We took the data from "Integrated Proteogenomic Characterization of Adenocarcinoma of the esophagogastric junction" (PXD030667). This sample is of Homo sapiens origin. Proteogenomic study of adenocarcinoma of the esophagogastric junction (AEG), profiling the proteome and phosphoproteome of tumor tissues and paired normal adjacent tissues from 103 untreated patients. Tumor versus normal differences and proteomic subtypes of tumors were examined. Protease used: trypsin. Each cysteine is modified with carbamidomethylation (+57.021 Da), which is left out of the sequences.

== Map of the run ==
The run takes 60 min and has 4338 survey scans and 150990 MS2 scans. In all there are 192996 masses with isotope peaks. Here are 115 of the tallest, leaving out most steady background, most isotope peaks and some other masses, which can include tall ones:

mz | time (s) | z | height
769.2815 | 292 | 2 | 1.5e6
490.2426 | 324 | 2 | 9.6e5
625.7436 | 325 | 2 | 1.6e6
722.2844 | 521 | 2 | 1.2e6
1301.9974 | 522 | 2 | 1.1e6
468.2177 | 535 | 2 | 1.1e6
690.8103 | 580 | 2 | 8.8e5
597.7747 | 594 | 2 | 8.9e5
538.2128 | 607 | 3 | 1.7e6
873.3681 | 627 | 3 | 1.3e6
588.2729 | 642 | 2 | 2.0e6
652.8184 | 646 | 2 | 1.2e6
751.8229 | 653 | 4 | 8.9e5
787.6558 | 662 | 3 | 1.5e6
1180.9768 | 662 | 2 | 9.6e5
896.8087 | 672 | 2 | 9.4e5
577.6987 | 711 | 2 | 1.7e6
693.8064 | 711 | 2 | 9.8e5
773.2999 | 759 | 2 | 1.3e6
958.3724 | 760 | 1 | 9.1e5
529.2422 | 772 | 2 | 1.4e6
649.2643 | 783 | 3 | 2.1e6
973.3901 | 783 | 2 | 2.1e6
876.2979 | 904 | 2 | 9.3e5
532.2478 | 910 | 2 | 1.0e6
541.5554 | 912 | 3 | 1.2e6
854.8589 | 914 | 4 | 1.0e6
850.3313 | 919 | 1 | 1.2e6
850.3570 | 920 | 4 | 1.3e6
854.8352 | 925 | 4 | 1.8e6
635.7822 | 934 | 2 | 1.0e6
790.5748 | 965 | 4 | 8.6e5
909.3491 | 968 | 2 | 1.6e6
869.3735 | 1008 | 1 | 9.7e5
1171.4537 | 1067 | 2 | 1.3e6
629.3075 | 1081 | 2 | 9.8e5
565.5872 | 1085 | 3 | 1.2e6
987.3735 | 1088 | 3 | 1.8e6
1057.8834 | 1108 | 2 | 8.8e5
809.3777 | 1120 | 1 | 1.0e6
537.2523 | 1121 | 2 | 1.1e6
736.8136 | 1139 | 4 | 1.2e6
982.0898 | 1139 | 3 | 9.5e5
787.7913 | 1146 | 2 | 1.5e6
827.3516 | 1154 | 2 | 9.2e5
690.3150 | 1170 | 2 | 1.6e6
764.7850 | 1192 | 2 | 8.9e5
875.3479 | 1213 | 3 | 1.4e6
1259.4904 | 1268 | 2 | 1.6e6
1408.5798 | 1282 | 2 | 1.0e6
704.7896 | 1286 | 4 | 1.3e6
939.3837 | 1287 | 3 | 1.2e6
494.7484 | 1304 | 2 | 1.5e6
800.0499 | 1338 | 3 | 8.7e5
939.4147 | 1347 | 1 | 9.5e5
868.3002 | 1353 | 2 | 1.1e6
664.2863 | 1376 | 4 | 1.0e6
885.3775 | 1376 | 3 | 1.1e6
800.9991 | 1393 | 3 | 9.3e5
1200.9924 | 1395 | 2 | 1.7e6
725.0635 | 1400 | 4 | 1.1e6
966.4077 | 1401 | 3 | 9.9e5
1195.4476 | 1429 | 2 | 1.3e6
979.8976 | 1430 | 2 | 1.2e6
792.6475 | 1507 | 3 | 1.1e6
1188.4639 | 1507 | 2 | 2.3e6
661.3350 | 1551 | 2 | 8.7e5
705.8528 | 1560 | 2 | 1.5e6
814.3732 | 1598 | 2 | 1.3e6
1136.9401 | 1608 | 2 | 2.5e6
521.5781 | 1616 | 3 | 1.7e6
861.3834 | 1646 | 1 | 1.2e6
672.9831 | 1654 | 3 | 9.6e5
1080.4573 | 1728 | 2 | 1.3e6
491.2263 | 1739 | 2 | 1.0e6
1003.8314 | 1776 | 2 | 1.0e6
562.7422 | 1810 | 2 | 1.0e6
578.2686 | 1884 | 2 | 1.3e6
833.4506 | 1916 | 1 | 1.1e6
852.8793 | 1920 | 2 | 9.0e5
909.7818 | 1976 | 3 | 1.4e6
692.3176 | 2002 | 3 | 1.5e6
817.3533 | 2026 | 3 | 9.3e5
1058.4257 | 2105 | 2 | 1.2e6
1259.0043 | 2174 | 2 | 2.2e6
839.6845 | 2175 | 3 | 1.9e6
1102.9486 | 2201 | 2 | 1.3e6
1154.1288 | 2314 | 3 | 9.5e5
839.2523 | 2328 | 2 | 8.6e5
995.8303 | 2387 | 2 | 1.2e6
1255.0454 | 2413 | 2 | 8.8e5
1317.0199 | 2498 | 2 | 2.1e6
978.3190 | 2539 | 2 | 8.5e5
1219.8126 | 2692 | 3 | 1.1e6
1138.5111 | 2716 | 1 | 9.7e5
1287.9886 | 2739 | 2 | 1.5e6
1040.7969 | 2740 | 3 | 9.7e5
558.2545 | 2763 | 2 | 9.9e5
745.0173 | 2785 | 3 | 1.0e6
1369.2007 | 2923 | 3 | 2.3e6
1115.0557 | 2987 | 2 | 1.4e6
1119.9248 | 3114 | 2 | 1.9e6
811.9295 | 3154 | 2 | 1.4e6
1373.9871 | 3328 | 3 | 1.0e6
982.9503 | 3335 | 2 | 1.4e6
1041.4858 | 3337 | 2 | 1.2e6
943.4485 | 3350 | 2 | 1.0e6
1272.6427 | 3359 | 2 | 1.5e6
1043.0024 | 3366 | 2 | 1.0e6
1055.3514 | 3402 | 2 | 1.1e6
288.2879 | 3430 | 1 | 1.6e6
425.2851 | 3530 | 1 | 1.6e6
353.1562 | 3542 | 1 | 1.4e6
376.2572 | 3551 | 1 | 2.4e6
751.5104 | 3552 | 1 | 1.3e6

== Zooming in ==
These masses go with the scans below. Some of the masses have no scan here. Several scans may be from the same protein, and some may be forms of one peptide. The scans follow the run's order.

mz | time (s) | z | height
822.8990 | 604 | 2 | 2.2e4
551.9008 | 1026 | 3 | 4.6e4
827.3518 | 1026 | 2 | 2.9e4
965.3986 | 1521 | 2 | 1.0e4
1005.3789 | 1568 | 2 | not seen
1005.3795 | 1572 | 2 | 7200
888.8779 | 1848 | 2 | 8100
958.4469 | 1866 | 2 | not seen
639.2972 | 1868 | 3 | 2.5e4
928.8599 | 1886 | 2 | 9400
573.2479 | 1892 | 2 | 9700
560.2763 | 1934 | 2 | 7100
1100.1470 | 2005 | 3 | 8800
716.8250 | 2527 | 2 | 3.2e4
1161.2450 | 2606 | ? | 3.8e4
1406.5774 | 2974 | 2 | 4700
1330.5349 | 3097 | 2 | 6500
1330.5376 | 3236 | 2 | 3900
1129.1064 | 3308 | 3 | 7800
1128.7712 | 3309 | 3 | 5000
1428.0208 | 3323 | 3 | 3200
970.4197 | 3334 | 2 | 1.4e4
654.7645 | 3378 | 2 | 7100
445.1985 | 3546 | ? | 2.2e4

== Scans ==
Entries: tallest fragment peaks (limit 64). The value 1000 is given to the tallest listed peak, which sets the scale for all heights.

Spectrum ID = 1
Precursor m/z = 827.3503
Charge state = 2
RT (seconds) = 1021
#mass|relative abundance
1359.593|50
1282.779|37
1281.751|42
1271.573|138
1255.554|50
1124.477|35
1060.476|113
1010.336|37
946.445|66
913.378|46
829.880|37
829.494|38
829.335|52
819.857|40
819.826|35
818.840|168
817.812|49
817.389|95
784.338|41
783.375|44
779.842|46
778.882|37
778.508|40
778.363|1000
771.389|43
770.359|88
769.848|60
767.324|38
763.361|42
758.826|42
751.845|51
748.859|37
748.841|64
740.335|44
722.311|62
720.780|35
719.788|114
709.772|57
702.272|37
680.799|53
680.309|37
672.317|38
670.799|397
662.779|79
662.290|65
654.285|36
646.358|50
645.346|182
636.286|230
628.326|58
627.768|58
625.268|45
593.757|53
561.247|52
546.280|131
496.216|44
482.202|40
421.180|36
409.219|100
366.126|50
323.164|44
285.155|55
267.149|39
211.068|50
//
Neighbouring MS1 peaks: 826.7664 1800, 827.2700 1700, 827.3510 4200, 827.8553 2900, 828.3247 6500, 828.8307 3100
Best candidate: SKS(+79.97)PNNEGDVHFSR 0.99
Protein: Zinc finger and BTB domain-containing protein 38 (ZBTB38, Q8NAP3)
Annotated peaks:
y3 409.219
y4 546.280
y5 645.346
y7 817.389
y8 946.445
y9 1060.476
y11 1271.573
y11++ 636.286
y12++ 719.788
y5-NH3 628.326
y11-NH3++ 627.768
y12-H3PO4++ 670.799
b3-H3PO4 285.155
prec-H3PO4++ 778.363
prec-NH3++ 818.840

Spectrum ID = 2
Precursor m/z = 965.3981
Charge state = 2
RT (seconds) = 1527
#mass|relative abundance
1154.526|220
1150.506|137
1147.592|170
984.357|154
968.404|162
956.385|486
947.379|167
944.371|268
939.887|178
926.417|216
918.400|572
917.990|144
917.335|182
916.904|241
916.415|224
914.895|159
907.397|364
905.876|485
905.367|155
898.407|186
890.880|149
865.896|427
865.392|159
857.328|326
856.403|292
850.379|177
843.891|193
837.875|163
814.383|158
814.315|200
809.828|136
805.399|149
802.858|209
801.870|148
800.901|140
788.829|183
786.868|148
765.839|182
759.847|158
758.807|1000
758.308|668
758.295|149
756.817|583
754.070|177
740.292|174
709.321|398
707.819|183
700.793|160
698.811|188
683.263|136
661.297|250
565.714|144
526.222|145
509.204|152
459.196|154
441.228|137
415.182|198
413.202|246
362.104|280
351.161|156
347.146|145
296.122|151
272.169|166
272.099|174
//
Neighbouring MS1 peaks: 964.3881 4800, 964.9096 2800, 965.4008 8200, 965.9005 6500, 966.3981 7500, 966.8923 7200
Best candidate: EPSTPPS(+79.97)PISSSSSSCSR 0.90
Protein: Transcription factor GATA-6 (GATA6, Q92908)
Annotated peaks:
y4 509.204
y8 857.328
y9 944.371
y11 1154.526
y14++ 758.308
b4 415.182
y13-H2O++ 700.793
y14-H3PO4++ 709.321
y15-H3PO4++ 759.847
b3-H2O 296.122
b9-H2O 968.404
prec-H3PO4++ 916.415
prec-H2O++ 956.385
y14++ M+1 758.807

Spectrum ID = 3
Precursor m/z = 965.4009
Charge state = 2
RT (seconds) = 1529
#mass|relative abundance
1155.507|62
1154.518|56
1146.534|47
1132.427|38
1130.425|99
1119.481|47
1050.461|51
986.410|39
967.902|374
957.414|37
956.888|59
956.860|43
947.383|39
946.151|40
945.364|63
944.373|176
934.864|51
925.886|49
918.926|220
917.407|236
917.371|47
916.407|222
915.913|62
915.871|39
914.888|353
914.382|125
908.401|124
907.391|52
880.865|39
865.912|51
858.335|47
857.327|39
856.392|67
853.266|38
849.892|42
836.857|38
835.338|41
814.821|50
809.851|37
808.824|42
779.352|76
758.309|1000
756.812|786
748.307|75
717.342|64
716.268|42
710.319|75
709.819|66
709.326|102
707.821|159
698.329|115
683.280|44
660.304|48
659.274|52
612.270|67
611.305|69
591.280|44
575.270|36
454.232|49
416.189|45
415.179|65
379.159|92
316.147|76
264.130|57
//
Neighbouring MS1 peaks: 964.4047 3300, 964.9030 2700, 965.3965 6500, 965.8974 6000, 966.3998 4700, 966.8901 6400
The same precursor as scan 2 and at about the same time. Recurring here: that scan's b4, y8, y9, y11 and y14++.
Best candidate: EPSTPPS(+79.97)PISSSSSSCSR 0.90
Protein: Transcription factor GATA-6 (GATA6, Q92908)
Annotated peaks:
y6 683.280
y8 857.327
y9 944.373
y11 1154.518
y14++ 758.309
y15++ 808.824
b4 415.179
b9 986.410
y12-H3PO4++ 612.270
y14-H3PO4++ 709.326
b6-H2O 591.280
prec-H3PO4++ 916.407
prec-NH3++ 956.888
internal PPS(+79.97)PIS 659.274

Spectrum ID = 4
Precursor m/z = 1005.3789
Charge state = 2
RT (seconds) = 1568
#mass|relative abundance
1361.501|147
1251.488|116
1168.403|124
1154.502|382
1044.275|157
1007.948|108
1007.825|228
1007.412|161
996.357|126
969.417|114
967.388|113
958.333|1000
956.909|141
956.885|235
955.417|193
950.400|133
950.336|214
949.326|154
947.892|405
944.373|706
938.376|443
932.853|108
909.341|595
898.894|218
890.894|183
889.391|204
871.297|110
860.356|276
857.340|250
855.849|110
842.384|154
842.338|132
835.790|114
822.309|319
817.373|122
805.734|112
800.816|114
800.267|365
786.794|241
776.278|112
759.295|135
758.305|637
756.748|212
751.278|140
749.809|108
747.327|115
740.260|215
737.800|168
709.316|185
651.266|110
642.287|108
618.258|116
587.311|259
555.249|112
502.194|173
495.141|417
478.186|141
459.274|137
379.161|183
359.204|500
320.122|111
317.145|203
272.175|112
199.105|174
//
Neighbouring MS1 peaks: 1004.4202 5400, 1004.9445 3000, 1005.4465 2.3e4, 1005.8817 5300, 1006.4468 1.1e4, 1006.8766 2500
Best candidate: EPST(+79.97)PPS(+79.97)PISSSSSSCSR 0.35; or EPS(+79.97)TPPS(+79.97)PISSSSSSCSR 0.25
Protein: Transcription factor GATA-6 (GATA6, Q92908), if the peptide is right
Annotated peaks for the first candidate:
y8 857.340
y9 944.373
y11 1154.502
y14++ 758.305
b4 495.141
y14-H3PO4++ 709.316
y14-NH3++ 749.809
a2 199.105
prec-H2O++ 996.357

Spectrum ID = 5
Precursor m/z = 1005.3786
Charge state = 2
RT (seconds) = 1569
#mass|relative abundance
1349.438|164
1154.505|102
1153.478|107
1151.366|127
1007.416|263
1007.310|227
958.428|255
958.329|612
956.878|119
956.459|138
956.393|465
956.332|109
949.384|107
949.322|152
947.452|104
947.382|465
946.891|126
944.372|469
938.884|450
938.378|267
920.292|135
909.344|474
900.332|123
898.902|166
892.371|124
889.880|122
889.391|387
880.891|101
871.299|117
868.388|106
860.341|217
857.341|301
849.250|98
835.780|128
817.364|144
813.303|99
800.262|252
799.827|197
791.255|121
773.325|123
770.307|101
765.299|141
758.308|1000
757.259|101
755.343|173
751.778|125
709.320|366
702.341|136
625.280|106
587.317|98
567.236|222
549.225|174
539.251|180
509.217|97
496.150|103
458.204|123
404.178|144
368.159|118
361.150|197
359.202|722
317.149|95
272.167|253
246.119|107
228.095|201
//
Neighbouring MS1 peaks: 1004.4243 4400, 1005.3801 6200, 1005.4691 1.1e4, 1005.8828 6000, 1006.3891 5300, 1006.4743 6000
Compared with scan 3, the neutral mass is about 79.96 Da heavier. Shared peaks include that scan's y8, y9, y11 and y14++.
Best candidate: EPST(+79.97)PPS(+79.97)PISSSSSSCSR 0.85
Protein: Transcription factor GATA-6 (GATA6, Q92908)
Annotated peaks:
y4 509.217
y7 770.307
y8 857.341
y9 944.372
y11 1154.505
y14++ 758.308
y14-H3PO4++ 709.320
y15-H3PO4++ 799.827
prec-H3PO4++ 956.393

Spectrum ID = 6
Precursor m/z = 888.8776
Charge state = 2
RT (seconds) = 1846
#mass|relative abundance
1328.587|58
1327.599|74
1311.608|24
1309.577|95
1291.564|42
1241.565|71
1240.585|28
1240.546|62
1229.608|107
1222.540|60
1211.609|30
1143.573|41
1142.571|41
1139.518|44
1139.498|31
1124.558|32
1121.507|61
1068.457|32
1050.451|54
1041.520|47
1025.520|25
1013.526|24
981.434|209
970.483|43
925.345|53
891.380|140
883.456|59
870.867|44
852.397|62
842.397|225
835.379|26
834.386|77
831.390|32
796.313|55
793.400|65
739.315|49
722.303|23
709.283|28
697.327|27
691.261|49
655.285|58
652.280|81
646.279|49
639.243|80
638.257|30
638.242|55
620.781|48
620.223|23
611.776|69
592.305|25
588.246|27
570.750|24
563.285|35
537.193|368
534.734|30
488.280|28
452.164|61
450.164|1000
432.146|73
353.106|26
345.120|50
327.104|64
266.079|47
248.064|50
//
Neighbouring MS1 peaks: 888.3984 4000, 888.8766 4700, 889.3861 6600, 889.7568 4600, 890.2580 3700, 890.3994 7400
Best candidate: RLS(+79.97)QSSLESATSPSCS 0.55; or RLSQS(+79.97)SLESATSPSCS 0.40
Protein: Regulating synaptic membrane exocytosis protein 3 (RIMS3, Q9UJD0)
Annotated peaks for the first candidate:
y2 266.079
y3 353.106
y4 450.164
y5 537.193
y6 638.242
y7 709.283
y8 796.313
y9 925.345
b5 652.280
b6 739.315
b7 852.397
b8 981.434
b9 1068.457
b9++ 534.734
b10 1139.518
b11 1240.546
b11++ 620.781
b12 1327.599
y6-H2O 620.223
y7-H2O 691.261
b7-H2O 834.386
b7-NH3 835.379
b8-H3PO4 883.456
b9-H3PO4 970.483
b9-H2O 1050.451
b10-H3PO4 1041.520
b10-H2O 1121.507
b11-H3PO4 1142.571
b11-H2O 1222.540
b11-H2O++ 611.776
b12-H3PO4 1229.608
b12-H2O 1309.577
b12-H2O++ 655.285
internal PSC 345.120
b11-H3PO4 M+1 1143.573

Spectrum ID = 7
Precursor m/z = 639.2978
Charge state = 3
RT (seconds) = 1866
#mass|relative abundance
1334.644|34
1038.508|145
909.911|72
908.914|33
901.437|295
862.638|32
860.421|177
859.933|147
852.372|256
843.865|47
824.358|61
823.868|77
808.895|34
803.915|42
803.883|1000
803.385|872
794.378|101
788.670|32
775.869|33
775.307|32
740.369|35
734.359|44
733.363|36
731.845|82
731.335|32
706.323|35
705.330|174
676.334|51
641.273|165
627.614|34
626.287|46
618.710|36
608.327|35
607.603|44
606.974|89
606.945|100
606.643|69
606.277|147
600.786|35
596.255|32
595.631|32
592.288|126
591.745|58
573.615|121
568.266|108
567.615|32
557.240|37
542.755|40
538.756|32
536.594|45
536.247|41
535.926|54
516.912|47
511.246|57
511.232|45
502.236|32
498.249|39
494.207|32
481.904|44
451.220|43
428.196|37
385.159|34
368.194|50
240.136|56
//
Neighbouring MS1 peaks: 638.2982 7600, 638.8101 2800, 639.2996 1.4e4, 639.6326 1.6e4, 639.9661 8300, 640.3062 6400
Best candidate: VLGS(+79.97)QEALHPVHYEEK 0.99
Protein: Amine oxidase [flavin-containing] A (MAOA, P21397)
Annotated peaks:
y4 568.266
y5 705.330
y7 901.437
y7++ 451.220
y8 1038.508
y11++ 676.334
y12++ 740.369
y13++ 823.868
y14++ 852.372
y15++ 908.914
y15+++ 606.277
y8-NH3++ 511.246
y11-NH3 1334.644
y12-NH3++ 731.845
y14-H3PO4++ 803.385
y14-NH3++ 843.865
y15-H3PO4++ 859.933
prec-H3PO4+++ 606.643
prec-H3PO4+++ M+1 606.974
y14-H3PO4++ M+1 803.883

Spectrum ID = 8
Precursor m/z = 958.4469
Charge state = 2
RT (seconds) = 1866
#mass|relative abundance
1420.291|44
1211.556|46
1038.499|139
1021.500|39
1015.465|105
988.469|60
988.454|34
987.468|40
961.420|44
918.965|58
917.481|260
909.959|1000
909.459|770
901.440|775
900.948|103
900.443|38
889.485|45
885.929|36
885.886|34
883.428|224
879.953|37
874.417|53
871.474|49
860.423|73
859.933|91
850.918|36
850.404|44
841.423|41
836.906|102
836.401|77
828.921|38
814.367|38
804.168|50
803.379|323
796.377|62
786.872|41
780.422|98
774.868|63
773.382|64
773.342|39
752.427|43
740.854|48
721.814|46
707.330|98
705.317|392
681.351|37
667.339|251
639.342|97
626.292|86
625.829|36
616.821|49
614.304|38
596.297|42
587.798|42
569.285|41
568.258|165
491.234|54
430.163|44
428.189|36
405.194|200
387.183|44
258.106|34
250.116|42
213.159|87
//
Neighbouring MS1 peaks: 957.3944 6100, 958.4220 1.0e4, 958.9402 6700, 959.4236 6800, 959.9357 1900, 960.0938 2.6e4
The same neutral mass as scan 7, in a different charge state and at about the same time. Recurring here: that scan's y4, y5, y7 and y8.
Best candidate: VLGS(+79.97)QEALHPVHYEEK 0.99
Protein: Amine oxidase [flavin-containing] A (MAOA, P21397)
Annotated peaks:
y3 405.194
y4 568.258
y5 705.317
y7 901.440
y8 1038.499
b2 213.159
b9 1015.465
y3-H2O 387.183
y7-H2O 883.428
y13-H3PO4++ 774.868
y14-H3PO4++ 803.379
y15-H3PO4++ 859.933
b6-H3PO4 596.297
b7-H3PO4 667.339
b8-H3PO4 780.422
b9-H3PO4 917.481
b12-H3PO4++ 625.829
b15-H3PO4++ 836.401
a9 987.468
prec-H3PO4++ 909.459
internal QE 258.106
internal PVHYE 626.292
b15-H3PO4++ M+1 836.906
prec-H3PO4++ M+1 909.959

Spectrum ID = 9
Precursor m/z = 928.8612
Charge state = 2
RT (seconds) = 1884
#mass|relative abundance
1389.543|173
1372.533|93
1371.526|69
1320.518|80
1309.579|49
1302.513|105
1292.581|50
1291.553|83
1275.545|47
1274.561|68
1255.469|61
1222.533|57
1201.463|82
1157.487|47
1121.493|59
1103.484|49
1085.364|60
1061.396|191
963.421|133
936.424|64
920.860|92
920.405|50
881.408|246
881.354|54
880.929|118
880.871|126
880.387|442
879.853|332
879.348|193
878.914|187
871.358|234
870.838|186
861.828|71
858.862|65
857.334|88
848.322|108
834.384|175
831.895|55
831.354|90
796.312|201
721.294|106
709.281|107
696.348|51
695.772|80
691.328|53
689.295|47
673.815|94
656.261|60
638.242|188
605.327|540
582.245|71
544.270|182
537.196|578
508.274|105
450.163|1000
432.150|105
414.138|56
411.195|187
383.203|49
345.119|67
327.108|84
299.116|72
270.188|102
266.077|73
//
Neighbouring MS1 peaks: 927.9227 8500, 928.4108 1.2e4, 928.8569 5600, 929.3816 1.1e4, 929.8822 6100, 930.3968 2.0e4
Best candidate: RLSQS(+79.97)S(+79.97)LESATSPSCS 0.40; or RLS(+79.97)QSS(+79.97)LESATSPSCS 0.35; or RLS(+79.97)QS(+79.97)SLESATSPSCS 0.25
Protein: Regulating synaptic membrane exocytosis protein 3 (RIMS3, Q9UJD0)
Annotated peaks for the first candidate:
y2 266.077
y4 450.163
y5 537.196
y6 638.242
y7 709.281
y8 796.312
b2 270.188
b8 1061.396
b11 1320.518
y4-H2O 432.150
b6-H3PO4 721.294
b7-H3PO4 834.384
b8-H3PO4 963.421
b10-H3PO4 1121.493
b10-H2O 1201.463
b11-H3PO4 1222.533
b11-H2O 1302.513
b12-H3PO4 1309.579
b12-H2O 1389.543
b12-NH3++ 695.772
internal PSC-H2O 327.108
internal PSC 345.119

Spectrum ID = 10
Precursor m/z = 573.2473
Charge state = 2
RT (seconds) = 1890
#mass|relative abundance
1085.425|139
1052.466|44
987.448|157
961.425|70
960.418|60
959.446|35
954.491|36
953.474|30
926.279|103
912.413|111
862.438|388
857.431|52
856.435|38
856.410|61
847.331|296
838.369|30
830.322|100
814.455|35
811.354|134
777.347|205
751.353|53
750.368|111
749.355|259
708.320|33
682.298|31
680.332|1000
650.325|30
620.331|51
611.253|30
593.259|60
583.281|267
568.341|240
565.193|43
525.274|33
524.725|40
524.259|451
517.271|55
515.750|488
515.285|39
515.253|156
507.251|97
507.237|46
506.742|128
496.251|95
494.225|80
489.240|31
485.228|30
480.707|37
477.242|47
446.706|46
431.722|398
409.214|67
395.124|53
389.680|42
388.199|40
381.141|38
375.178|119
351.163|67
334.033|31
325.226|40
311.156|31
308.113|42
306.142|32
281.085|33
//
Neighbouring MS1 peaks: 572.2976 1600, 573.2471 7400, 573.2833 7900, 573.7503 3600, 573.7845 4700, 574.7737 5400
Best candidate: ANLS(+79.97)PSSSFR 0.99
Protein: Rho guanine nucleotide exchange factor 19 (ARHGEF19, Q8IW93)
Annotated peaks:
y3 409.214
y4 496.251
y5 583.281
y6 680.332
y7 847.331
y8 960.418
y8++ 480.707
y7-H3PO4 749.355
y7-NH3 830.322
y7-H3PO4++ 375.178
y8-H3PO4 862.438
y8-H3PO4++ 431.722
prec-H3PO4++ 524.259
y8 M+1 961.425

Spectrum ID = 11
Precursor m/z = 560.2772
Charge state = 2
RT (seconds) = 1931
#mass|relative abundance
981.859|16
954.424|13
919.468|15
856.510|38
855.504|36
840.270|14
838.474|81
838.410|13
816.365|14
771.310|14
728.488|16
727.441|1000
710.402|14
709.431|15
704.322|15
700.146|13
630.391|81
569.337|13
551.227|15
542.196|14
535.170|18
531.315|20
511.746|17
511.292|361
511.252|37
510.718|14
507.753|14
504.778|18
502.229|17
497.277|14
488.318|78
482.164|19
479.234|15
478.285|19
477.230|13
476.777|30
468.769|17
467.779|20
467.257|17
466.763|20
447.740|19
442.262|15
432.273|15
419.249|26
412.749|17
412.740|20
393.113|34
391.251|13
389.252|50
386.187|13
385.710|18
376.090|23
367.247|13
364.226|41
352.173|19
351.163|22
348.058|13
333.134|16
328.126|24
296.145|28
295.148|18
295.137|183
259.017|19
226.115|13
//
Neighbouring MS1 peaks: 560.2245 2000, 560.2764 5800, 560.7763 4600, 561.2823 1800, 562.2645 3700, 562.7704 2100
Best candidate: S(+79.97)PQPAAVLTR 0.99
Protein: Zinc finger and BTB domain-containing protein 38 (ZBTB38, Q8NAP3)
Annotated peaks:
y3 389.252
y4 488.318
y6 630.391
y7 727.441
y7++ 364.226
y8 855.504
y9++ 476.777
b3 393.113
y7-H2O 709.431
y8-NH3 838.474
y8-H2O++ 419.249
y9-H2O++ 467.779
b3-H3PO4 295.137
b3-NH3 376.090
prec-H3PO4++ 511.292
y8 M+1 856.510

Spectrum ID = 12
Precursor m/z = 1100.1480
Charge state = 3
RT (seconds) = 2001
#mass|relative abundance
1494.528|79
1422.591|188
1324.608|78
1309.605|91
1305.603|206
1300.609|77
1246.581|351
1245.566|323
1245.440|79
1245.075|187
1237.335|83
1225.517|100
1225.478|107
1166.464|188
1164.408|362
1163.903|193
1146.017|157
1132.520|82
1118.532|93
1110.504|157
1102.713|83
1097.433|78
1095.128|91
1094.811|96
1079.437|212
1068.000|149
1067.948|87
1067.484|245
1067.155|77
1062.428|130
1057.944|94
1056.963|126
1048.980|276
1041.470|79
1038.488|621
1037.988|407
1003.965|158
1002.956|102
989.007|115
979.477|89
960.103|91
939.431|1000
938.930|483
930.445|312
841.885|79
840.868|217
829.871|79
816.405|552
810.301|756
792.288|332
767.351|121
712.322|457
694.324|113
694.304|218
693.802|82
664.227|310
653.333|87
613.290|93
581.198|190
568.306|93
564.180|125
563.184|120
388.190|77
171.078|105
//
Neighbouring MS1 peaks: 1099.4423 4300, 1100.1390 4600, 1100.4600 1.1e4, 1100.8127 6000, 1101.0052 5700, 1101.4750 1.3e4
Best candidate: NTS(+79.97)PTTQPTASGAGAPVM(+15.99)TGAGESTNPENSELK 0.75; or NT(+79.97)SPTTQPTASGAGAPVM(+15.99)TGAGESTNPENSELK 0.10
Protein: Transcription factor GATA-6 (GATA6, Q92908)
Annotated peaks for the first candidate:
y7 816.405
y8 930.445
y10 1118.532
y15++ 767.351
y16++ 840.868
y18++ 938.930
y20++ 1002.956
y21++ 1038.488
y23++ 1110.504
y24++ 1146.017
y26++ 1245.075
b5 581.198
b7 810.301
b10 1079.437
b11 1166.464
b15 1422.591
y27-NH3++ 1300.609
b5-H2O 563.184
b6-H2O 664.227
b7-H3PO4 712.322
b7-H2O 792.288
b15-H3PO4 1324.608
prec-H3PO4+++ 1067.484
y18++ M+1 939.431
y26++ M+1 1245.566

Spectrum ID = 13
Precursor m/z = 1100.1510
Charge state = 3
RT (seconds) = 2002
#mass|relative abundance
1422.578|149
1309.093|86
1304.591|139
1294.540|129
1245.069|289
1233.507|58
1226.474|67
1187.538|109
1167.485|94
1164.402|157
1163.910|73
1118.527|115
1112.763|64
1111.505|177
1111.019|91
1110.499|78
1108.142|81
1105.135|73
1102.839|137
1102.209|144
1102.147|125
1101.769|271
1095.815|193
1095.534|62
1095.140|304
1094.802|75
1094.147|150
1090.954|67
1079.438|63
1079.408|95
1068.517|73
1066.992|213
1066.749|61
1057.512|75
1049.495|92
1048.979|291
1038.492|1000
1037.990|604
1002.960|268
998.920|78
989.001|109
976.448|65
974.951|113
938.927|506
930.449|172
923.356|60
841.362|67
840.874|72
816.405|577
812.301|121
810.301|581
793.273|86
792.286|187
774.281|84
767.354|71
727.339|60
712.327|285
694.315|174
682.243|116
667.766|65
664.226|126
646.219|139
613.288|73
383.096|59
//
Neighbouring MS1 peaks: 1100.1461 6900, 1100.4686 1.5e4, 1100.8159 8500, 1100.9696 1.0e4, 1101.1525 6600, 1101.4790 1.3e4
Best candidate: NTS(+79.97)PTTQPTASGAGAPVM(+15.99)TGAGESTNPENSELK 0.80; or NT(+79.97)SPTTQPTASGAGAPVM(+15.99)TGAGESTNPENSELK 0.10
Protein: Transcription factor GATA-6 (GATA6, Q92908)
Annotated peaks for the first candidate:
y7 816.405
y8 930.449
y10 1118.527
y12 1304.591
y15++ 767.354
y16++ 840.874
y18++ 938.927
y20++ 1002.960
y21++ 1038.492
y22++ 1066.992
y23++ 1110.499
y26++ 1245.069
y27++ 1309.093
b3 383.096
b6 682.243
b7 810.301
b10 1079.438
b13 1294.540
b15 1422.578
y25-H2O++ 1187.538
b6-H2O 664.226
b7-H3PO4 712.327
b7-H2O 792.286
b7-NH3 793.273
prec-H2O+++ 1094.147

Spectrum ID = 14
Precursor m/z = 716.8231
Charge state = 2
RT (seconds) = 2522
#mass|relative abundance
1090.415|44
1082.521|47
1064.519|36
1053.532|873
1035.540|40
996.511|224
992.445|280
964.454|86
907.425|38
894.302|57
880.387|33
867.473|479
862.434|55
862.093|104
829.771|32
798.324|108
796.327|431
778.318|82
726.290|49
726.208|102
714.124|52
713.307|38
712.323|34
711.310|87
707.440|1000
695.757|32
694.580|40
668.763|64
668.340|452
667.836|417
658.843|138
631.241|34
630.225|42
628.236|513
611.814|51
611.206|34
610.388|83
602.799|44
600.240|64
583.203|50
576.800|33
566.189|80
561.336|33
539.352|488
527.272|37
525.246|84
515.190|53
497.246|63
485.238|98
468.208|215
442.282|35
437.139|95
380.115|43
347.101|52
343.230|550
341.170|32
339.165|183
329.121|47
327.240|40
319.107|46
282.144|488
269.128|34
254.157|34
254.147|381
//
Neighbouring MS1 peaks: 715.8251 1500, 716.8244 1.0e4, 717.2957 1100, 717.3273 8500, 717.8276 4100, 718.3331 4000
Best candidate: (+42.01)-AS(+79.97)VGECPAPVPVK 0.99
Protein: ATP synthase F(0) complex subunit f, mitochondrial (ATP5MF, P56134)
Annotated peaks:
y3 343.230
y5 539.352
y6 610.388
y7 707.440
y8 867.473
y9 996.511
y10 1053.532
y10++ 527.272
y11++ 576.800
b3 380.115
b4 437.139
b5 566.189
b6 726.208
b8 894.302
b10 1090.415
y10-H2O 1035.540
b3-H3PO4 282.144
b4-H3PO4 339.165
b5-H3PO4 468.208
b6-H3PO4 628.236
b8-H3PO4 796.327
b10-H3PO4 992.445
prec-H3PO4++ 667.836
internal GEC 347.101
internal PAPVPV 561.336
prec-H3PO4++ M+1 668.340

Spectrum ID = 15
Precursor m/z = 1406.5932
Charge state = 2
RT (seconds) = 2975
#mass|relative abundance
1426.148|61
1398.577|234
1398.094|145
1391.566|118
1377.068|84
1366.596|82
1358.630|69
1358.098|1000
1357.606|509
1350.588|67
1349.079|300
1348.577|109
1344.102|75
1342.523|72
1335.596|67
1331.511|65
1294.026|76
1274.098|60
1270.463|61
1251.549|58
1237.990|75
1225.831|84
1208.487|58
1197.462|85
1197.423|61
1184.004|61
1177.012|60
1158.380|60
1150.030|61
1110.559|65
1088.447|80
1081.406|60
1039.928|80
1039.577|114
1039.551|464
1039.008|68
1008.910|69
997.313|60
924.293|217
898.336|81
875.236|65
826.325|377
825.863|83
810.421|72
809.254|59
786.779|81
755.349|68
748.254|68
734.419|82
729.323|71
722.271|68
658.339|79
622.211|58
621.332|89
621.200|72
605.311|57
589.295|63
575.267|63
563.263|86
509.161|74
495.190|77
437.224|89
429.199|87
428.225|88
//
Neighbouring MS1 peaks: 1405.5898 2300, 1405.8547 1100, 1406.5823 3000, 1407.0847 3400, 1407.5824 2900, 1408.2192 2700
Best candidate: (-17.03)-QGS(+79.97)RESTDGSTNSNSSDGTFIFPTTR 0.40; or (-17.03)-QGSRES(+79.97)TDGSTNSNSSDGTFIFPTTR 0.10
Protein: Regulating synaptic membrane exocytosis protein 3 (RIMS3, Q9UJD0), if the peptide is right
Annotated peaks for the first candidate:
y5 621.332
y6 734.419
y9 1039.551
b5 621.200
b8 924.293
b8-H3PO4 826.325
prec-H3PO4++ 1357.606
prec-H3PO4++ M+1 1358.098

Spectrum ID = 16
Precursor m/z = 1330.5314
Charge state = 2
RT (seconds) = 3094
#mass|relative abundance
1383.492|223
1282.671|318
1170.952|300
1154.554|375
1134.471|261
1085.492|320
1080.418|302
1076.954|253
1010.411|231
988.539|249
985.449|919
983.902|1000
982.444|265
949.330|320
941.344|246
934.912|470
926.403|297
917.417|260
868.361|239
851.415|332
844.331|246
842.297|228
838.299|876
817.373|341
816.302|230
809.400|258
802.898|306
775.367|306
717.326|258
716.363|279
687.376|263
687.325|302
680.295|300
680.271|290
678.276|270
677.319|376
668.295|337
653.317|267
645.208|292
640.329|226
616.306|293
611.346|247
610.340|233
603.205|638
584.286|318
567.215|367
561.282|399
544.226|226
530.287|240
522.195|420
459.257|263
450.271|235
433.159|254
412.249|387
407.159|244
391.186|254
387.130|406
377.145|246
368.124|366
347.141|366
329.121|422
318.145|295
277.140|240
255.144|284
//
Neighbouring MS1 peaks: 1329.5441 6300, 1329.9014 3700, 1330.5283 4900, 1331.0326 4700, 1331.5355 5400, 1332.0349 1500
Best candidate: VLQAM(+15.99)GYPTGFDADIECMSS(+79.97)DEK 0.70; or VLQAM(+15.99)GYPTGFDADIECMS(+79.97)SDEK 0.20
Protein: Spermatid perinuclear RNA-binding protein (STRBP, Q96SI9)
Annotated peaks for the first candidate:
y3 391.186
y5 645.208
y14++ 842.297
y16++ 941.344
b4 412.249
b6 616.306
y6-H3PO4 678.276
y7-H3PO4 838.299
y9-H3PO4 1080.418

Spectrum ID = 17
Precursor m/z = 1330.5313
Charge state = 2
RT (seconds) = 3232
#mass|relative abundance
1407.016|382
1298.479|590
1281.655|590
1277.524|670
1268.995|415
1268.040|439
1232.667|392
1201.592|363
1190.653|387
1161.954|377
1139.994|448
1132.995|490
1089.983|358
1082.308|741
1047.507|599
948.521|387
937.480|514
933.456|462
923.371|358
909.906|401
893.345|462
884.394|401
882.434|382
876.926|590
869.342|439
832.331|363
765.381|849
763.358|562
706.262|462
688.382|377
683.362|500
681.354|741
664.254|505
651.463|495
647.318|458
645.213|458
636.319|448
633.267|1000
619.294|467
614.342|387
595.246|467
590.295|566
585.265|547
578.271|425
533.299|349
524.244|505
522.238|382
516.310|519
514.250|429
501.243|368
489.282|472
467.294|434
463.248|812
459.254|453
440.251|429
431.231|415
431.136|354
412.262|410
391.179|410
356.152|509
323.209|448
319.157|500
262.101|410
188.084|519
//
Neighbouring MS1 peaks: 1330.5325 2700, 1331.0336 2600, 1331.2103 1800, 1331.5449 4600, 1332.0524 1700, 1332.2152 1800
Best candidate: VLQAMGYPTGFDADIECM(+15.99)SS(+79.97)DEK 0.45; or VLQAMGYPTGFDADIECM(+15.99)S(+79.97)SDEK 0.10
Protein: Spermatid perinuclear RNA-binding protein (STRBP, Q96SI9), if the peptide is right
Annotated peaks for the first candidate:
y3 391.179
y5 645.213
b4 412.262
b3-H2O 323.209

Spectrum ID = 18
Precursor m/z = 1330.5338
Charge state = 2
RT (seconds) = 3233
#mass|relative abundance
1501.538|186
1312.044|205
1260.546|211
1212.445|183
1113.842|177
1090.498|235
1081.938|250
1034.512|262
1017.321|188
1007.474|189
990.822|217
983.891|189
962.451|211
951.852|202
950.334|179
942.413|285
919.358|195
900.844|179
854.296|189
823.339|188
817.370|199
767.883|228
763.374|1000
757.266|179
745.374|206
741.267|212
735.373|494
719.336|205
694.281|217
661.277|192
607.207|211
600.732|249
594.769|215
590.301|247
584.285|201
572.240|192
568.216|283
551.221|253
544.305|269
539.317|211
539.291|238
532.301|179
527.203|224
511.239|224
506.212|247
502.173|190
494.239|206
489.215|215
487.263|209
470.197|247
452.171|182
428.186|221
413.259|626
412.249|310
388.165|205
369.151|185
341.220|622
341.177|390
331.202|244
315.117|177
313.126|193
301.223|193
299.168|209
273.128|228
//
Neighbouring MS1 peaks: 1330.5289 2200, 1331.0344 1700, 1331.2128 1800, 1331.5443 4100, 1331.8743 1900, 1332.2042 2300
Best candidate: VLQAMGYPTGFDADIECM(+15.99)SS(+79.97)DEK 0.40; or VLQAMGYPTGFDADIECM(+15.99)S(+79.97)SDEK 0.20
Protein: Spermatid perinuclear RNA-binding protein (STRBP, Q96SI9), if the peptide is right
Annotated peaks for the first candidate:
b3 341.220
b4 412.249
b7 763.374
y6-H3PO4 694.281
y7-H3PO4 854.296
y8-CH4SO 1017.321
b7-H2O 745.374

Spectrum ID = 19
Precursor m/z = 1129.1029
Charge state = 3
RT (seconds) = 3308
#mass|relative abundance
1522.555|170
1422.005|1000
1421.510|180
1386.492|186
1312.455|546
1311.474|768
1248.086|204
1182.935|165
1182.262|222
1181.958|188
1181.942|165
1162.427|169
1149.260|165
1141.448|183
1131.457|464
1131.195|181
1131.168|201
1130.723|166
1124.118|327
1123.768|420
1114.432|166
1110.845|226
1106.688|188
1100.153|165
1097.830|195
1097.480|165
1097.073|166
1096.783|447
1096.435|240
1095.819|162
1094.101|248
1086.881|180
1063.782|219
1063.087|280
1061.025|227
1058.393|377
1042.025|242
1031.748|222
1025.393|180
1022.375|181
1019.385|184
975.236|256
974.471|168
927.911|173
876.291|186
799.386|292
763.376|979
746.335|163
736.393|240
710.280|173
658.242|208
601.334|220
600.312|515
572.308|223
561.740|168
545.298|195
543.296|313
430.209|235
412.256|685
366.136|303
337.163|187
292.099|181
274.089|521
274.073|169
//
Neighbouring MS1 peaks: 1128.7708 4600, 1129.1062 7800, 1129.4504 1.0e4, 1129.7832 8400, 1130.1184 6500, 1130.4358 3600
Best candidate: VLQAMGYPTGFDADIECMSSDEKS(+79.97)DNES(+79.97)K picked at isotope +1 0.15; or VLQAMGYPTGFDADIECMS(+79.97)SDEKSDNES(+79.97)K picked at isotope +1 0.10; or VLQAMGYPTGFDADIECMSS(+79.97)DEKSDNES(+79.97)K picked at isotope +1 0.10; or VLQAMGYPTGFDADIECMS(+79.97)SDEKS(+79.97)DNESK picked at isotope +1 0.05
Protein: Spermatid perinuclear RNA-binding protein (STRBP, Q96SI9), if the peptide is right
Annotated peaks for the first candidate:
y22++ 1311.474
y24++ 1421.510
y26++ 1522.555
b4 412.256
b5 543.296
b6 600.312
b7 763.376
y24++ M+1 1422.005

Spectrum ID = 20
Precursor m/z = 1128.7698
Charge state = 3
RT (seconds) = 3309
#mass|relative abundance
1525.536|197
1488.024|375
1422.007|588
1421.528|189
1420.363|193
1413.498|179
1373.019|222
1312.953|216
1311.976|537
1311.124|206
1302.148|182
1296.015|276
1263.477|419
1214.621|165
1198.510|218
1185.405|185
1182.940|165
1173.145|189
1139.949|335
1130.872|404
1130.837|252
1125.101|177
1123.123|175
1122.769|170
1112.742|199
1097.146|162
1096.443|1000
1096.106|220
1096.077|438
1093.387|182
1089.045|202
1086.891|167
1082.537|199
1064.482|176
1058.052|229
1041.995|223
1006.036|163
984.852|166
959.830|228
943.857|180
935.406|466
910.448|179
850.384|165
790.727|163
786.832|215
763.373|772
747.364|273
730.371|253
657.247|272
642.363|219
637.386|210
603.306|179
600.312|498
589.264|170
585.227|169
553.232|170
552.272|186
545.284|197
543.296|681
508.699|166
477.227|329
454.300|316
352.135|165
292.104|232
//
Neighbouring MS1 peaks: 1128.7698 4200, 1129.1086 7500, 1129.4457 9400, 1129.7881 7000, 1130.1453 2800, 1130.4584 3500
Best candidate: VLQAMGYPTGFDADIECMS(+79.97)SDEKS(+79.97)DNESK 0.25; or VLQAMGYPTGFDADIECMSS(+79.97)DEKS(+79.97)DNESK 0.15; or VLQAMGYPTGFDADIECMS(+79.97)S(+79.97)DEKSDNESK 0.10
Protein: Spermatid perinuclear RNA-binding protein (STRBP, Q96SI9), if the peptide is right
Annotated peaks for the first candidate:
y4 477.227
y8++ 508.699
y15++ 959.830
y24++ 1421.528
y27+++ 1058.052
b5 543.296
b6 600.312
b7 763.373
prec-H3PO4+++ 1096.106
prec-H2O+++ 1122.769

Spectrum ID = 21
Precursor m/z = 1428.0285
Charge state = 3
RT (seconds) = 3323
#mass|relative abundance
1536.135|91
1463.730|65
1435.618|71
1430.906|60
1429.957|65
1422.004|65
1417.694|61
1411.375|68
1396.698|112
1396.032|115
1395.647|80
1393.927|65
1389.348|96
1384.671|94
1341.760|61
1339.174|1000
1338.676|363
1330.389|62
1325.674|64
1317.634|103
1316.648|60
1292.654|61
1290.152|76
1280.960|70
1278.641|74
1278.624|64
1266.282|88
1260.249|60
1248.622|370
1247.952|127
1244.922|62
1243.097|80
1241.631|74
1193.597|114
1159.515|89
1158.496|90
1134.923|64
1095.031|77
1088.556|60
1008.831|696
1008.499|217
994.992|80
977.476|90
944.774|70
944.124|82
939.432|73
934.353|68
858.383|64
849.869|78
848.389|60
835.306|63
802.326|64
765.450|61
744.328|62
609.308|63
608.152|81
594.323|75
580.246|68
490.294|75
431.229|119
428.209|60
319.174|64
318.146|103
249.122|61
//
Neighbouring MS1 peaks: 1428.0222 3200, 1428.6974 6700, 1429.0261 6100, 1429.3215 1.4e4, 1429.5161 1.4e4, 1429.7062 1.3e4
Best candidate: TFSIPQDSDSATENIPPPPVSNLEVNQERS(+79.97)PQPAAVLTR 0.40; or TFSIPQDSDSATENIPPPPVSNLEVNQERSPQPAAVLT(+79.97)R 0.10; or TFSIPQDSDSATENIPPPPVS(+79.97)NLEVNQERSPQPAAVLTR 0.05
Protein: Zinc finger and BTB domain-containing protein 38 (ZBTB38, Q8NAP3), if the peptide is right
Annotated peaks for the first candidate:
y19++ 1095.031
y22++ 1241.631
y23++ 1290.152
y24++ 1338.676
b2 249.122
b3-H2O 318.146
b4-H2O 431.229
b8-H2O 858.383
prec-H2O+++ 1422.004
y24++ M+1 1339.174

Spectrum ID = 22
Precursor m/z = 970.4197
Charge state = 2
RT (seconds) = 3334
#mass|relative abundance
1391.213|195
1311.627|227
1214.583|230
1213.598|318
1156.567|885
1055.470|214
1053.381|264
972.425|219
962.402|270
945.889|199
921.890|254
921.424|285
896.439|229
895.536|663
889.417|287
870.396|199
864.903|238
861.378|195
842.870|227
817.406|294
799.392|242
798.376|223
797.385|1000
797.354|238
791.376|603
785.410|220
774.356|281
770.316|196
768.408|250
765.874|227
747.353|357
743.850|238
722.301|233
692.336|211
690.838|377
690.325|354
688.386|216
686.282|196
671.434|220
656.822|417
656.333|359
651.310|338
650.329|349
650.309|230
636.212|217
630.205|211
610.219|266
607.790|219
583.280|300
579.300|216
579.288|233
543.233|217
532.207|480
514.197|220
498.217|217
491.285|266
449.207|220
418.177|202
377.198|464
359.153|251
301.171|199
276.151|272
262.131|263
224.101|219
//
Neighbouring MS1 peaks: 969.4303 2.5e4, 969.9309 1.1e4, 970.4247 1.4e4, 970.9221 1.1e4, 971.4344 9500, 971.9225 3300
Best candidate: NFSNS(+79.97)PGPYVFCITEK 0.98
Protein: Zinc finger and BTB domain-containing protein 38 (ZBTB38, Q8NAP3)
Annotated peaks:
y2 276.151
y3 377.198
y5 650.309
y6 797.385
y7 896.439
y9 1156.567
y10 1213.598
y12-H3PO4++ 690.325
y13-H3PO4++ 747.353
b5-H3PO4 532.207
b7-H3PO4 686.282
prec-H3PO4++ 921.424

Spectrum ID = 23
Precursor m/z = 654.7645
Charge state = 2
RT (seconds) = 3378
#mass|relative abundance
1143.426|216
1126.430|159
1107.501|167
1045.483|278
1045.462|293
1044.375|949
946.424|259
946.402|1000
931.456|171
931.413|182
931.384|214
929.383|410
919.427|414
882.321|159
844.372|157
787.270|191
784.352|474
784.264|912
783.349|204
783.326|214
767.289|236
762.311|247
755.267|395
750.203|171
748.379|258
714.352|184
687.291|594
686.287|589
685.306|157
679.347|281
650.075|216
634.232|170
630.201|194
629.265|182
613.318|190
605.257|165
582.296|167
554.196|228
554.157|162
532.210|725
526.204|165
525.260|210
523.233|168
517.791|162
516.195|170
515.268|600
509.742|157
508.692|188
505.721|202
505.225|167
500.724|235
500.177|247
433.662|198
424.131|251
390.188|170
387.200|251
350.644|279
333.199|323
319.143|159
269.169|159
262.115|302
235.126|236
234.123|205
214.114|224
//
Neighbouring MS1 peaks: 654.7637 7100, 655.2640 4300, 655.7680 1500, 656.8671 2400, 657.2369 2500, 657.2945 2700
Best candidate: NFSNS(+79.97)PGPYVF 0.80; or NFS(+79.97)NSPGPYVF 0.20
Protein: Zinc finger and BTB domain-containing protein 38 (ZBTB38, Q8NAP3)
Annotated peaks for the first candidate:
y5 582.296
y6 679.347
b2 262.115
b5 630.201
b7 784.264
b9 1044.375
y7-H3PO4 748.379
b5-H3PO4 532.210
b6-H3PO4 629.265
b7-H3PO4 686.287
b8-H3PO4 783.349
b9-H3PO4 946.402
b10-H3PO4 1045.483
b10-NH3 1126.430
a2 234.123

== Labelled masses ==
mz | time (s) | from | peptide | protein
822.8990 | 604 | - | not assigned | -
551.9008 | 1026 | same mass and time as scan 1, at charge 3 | SKS(+79.97)PNNEGDVHFSR | ZBTB38
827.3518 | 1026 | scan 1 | SKS(+79.97)PNNEGDVHFSR | ZBTB38
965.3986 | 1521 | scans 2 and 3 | EPSTPPS(+79.97)PISSSSSSCSR | GATA6
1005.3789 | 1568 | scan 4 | EPST(+79.97)PPS(+79.97)PISSSSSSCSR (only a guess) | GATA6, if the peptide is right
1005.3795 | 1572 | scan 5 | EPST(+79.97)PPS(+79.97)PISSSSSSCSR | GATA6
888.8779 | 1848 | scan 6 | RLS(+79.97)QSSLESATSPSCS (site uncertain) | RIMS3
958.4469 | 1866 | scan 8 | VLGS(+79.97)QEALHPVHYEEK | MAOA
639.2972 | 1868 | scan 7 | VLGS(+79.97)QEALHPVHYEEK | MAOA
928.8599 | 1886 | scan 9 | RLSQS(+79.97)S(+79.97)LESATSPSCS (site uncertain) | RIMS3
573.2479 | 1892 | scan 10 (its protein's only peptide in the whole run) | ANLS(+79.97)PSSSFR | ARHGEF19 (rests on one peptide)
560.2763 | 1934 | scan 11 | S(+79.97)PQPAAVLTR | ZBTB38
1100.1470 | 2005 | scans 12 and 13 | NTS(+79.97)PTTQPTASGAGAPVM(+15.99)TGAGESTNPENSELK (site uncertain) | GATA6
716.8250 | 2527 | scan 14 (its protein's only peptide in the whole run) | (+42.01)-AS(+79.97)VGECPAPVPVK | ATP5MF (rests on one peptide)
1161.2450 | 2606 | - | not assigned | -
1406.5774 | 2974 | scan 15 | (-17.03)-QGS(+79.97)RESTDGSTNSNSSDGTFIFPTTR (only a guess) | RIMS3, if the peptide is right
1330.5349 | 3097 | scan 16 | VLQAM(+15.99)GYPTGFDADIECMSS(+79.97)DEK (site uncertain) | STRBP
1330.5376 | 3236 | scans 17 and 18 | VLQAMGYPTGFDADIECM(+15.99)SS(+79.97)DEK (only a guess) | STRBP, if the peptide is right
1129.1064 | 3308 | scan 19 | VLQAMGYPTGFDADIECMSSDEKS(+79.97)DNES(+79.97)K picked at isotope +1 (only a guess) | STRBP, if the peptide is right
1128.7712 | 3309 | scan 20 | VLQAMGYPTGFDADIECMS(+79.97)SDEKS(+79.97)DNESK (only a guess) | STRBP, if the peptide is right
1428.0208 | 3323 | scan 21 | TFSIPQDSDSATENIPPPPVSNLEVNQERS(+79.97)PQPAAVLTR (only a guess) | ZBTB38, if the peptide is right
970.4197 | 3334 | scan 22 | NFSNS(+79.97)PGPYVFCITEK | ZBTB38
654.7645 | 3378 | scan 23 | NFSNS(+79.97)PGPYVF (site uncertain) | ZBTB38
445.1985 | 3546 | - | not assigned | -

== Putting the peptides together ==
- Scans 1, 11, 22 and 23: 4 peptides of Zinc finger and BTB domain-containing protein 38 (ZBTB38, Q8NAP3). These scans cover residues 126-141 and 297-320 of its 1195 residues. Scan 21 may belong here too.
- Scans 2, 3, 5, 12 and 13: 2 peptides of Transcription factor GATA-6 (GATA6, Q92908). These scans cover residues 31-48 and 529-561 of its 595 residues. Scan 4 may belong here too.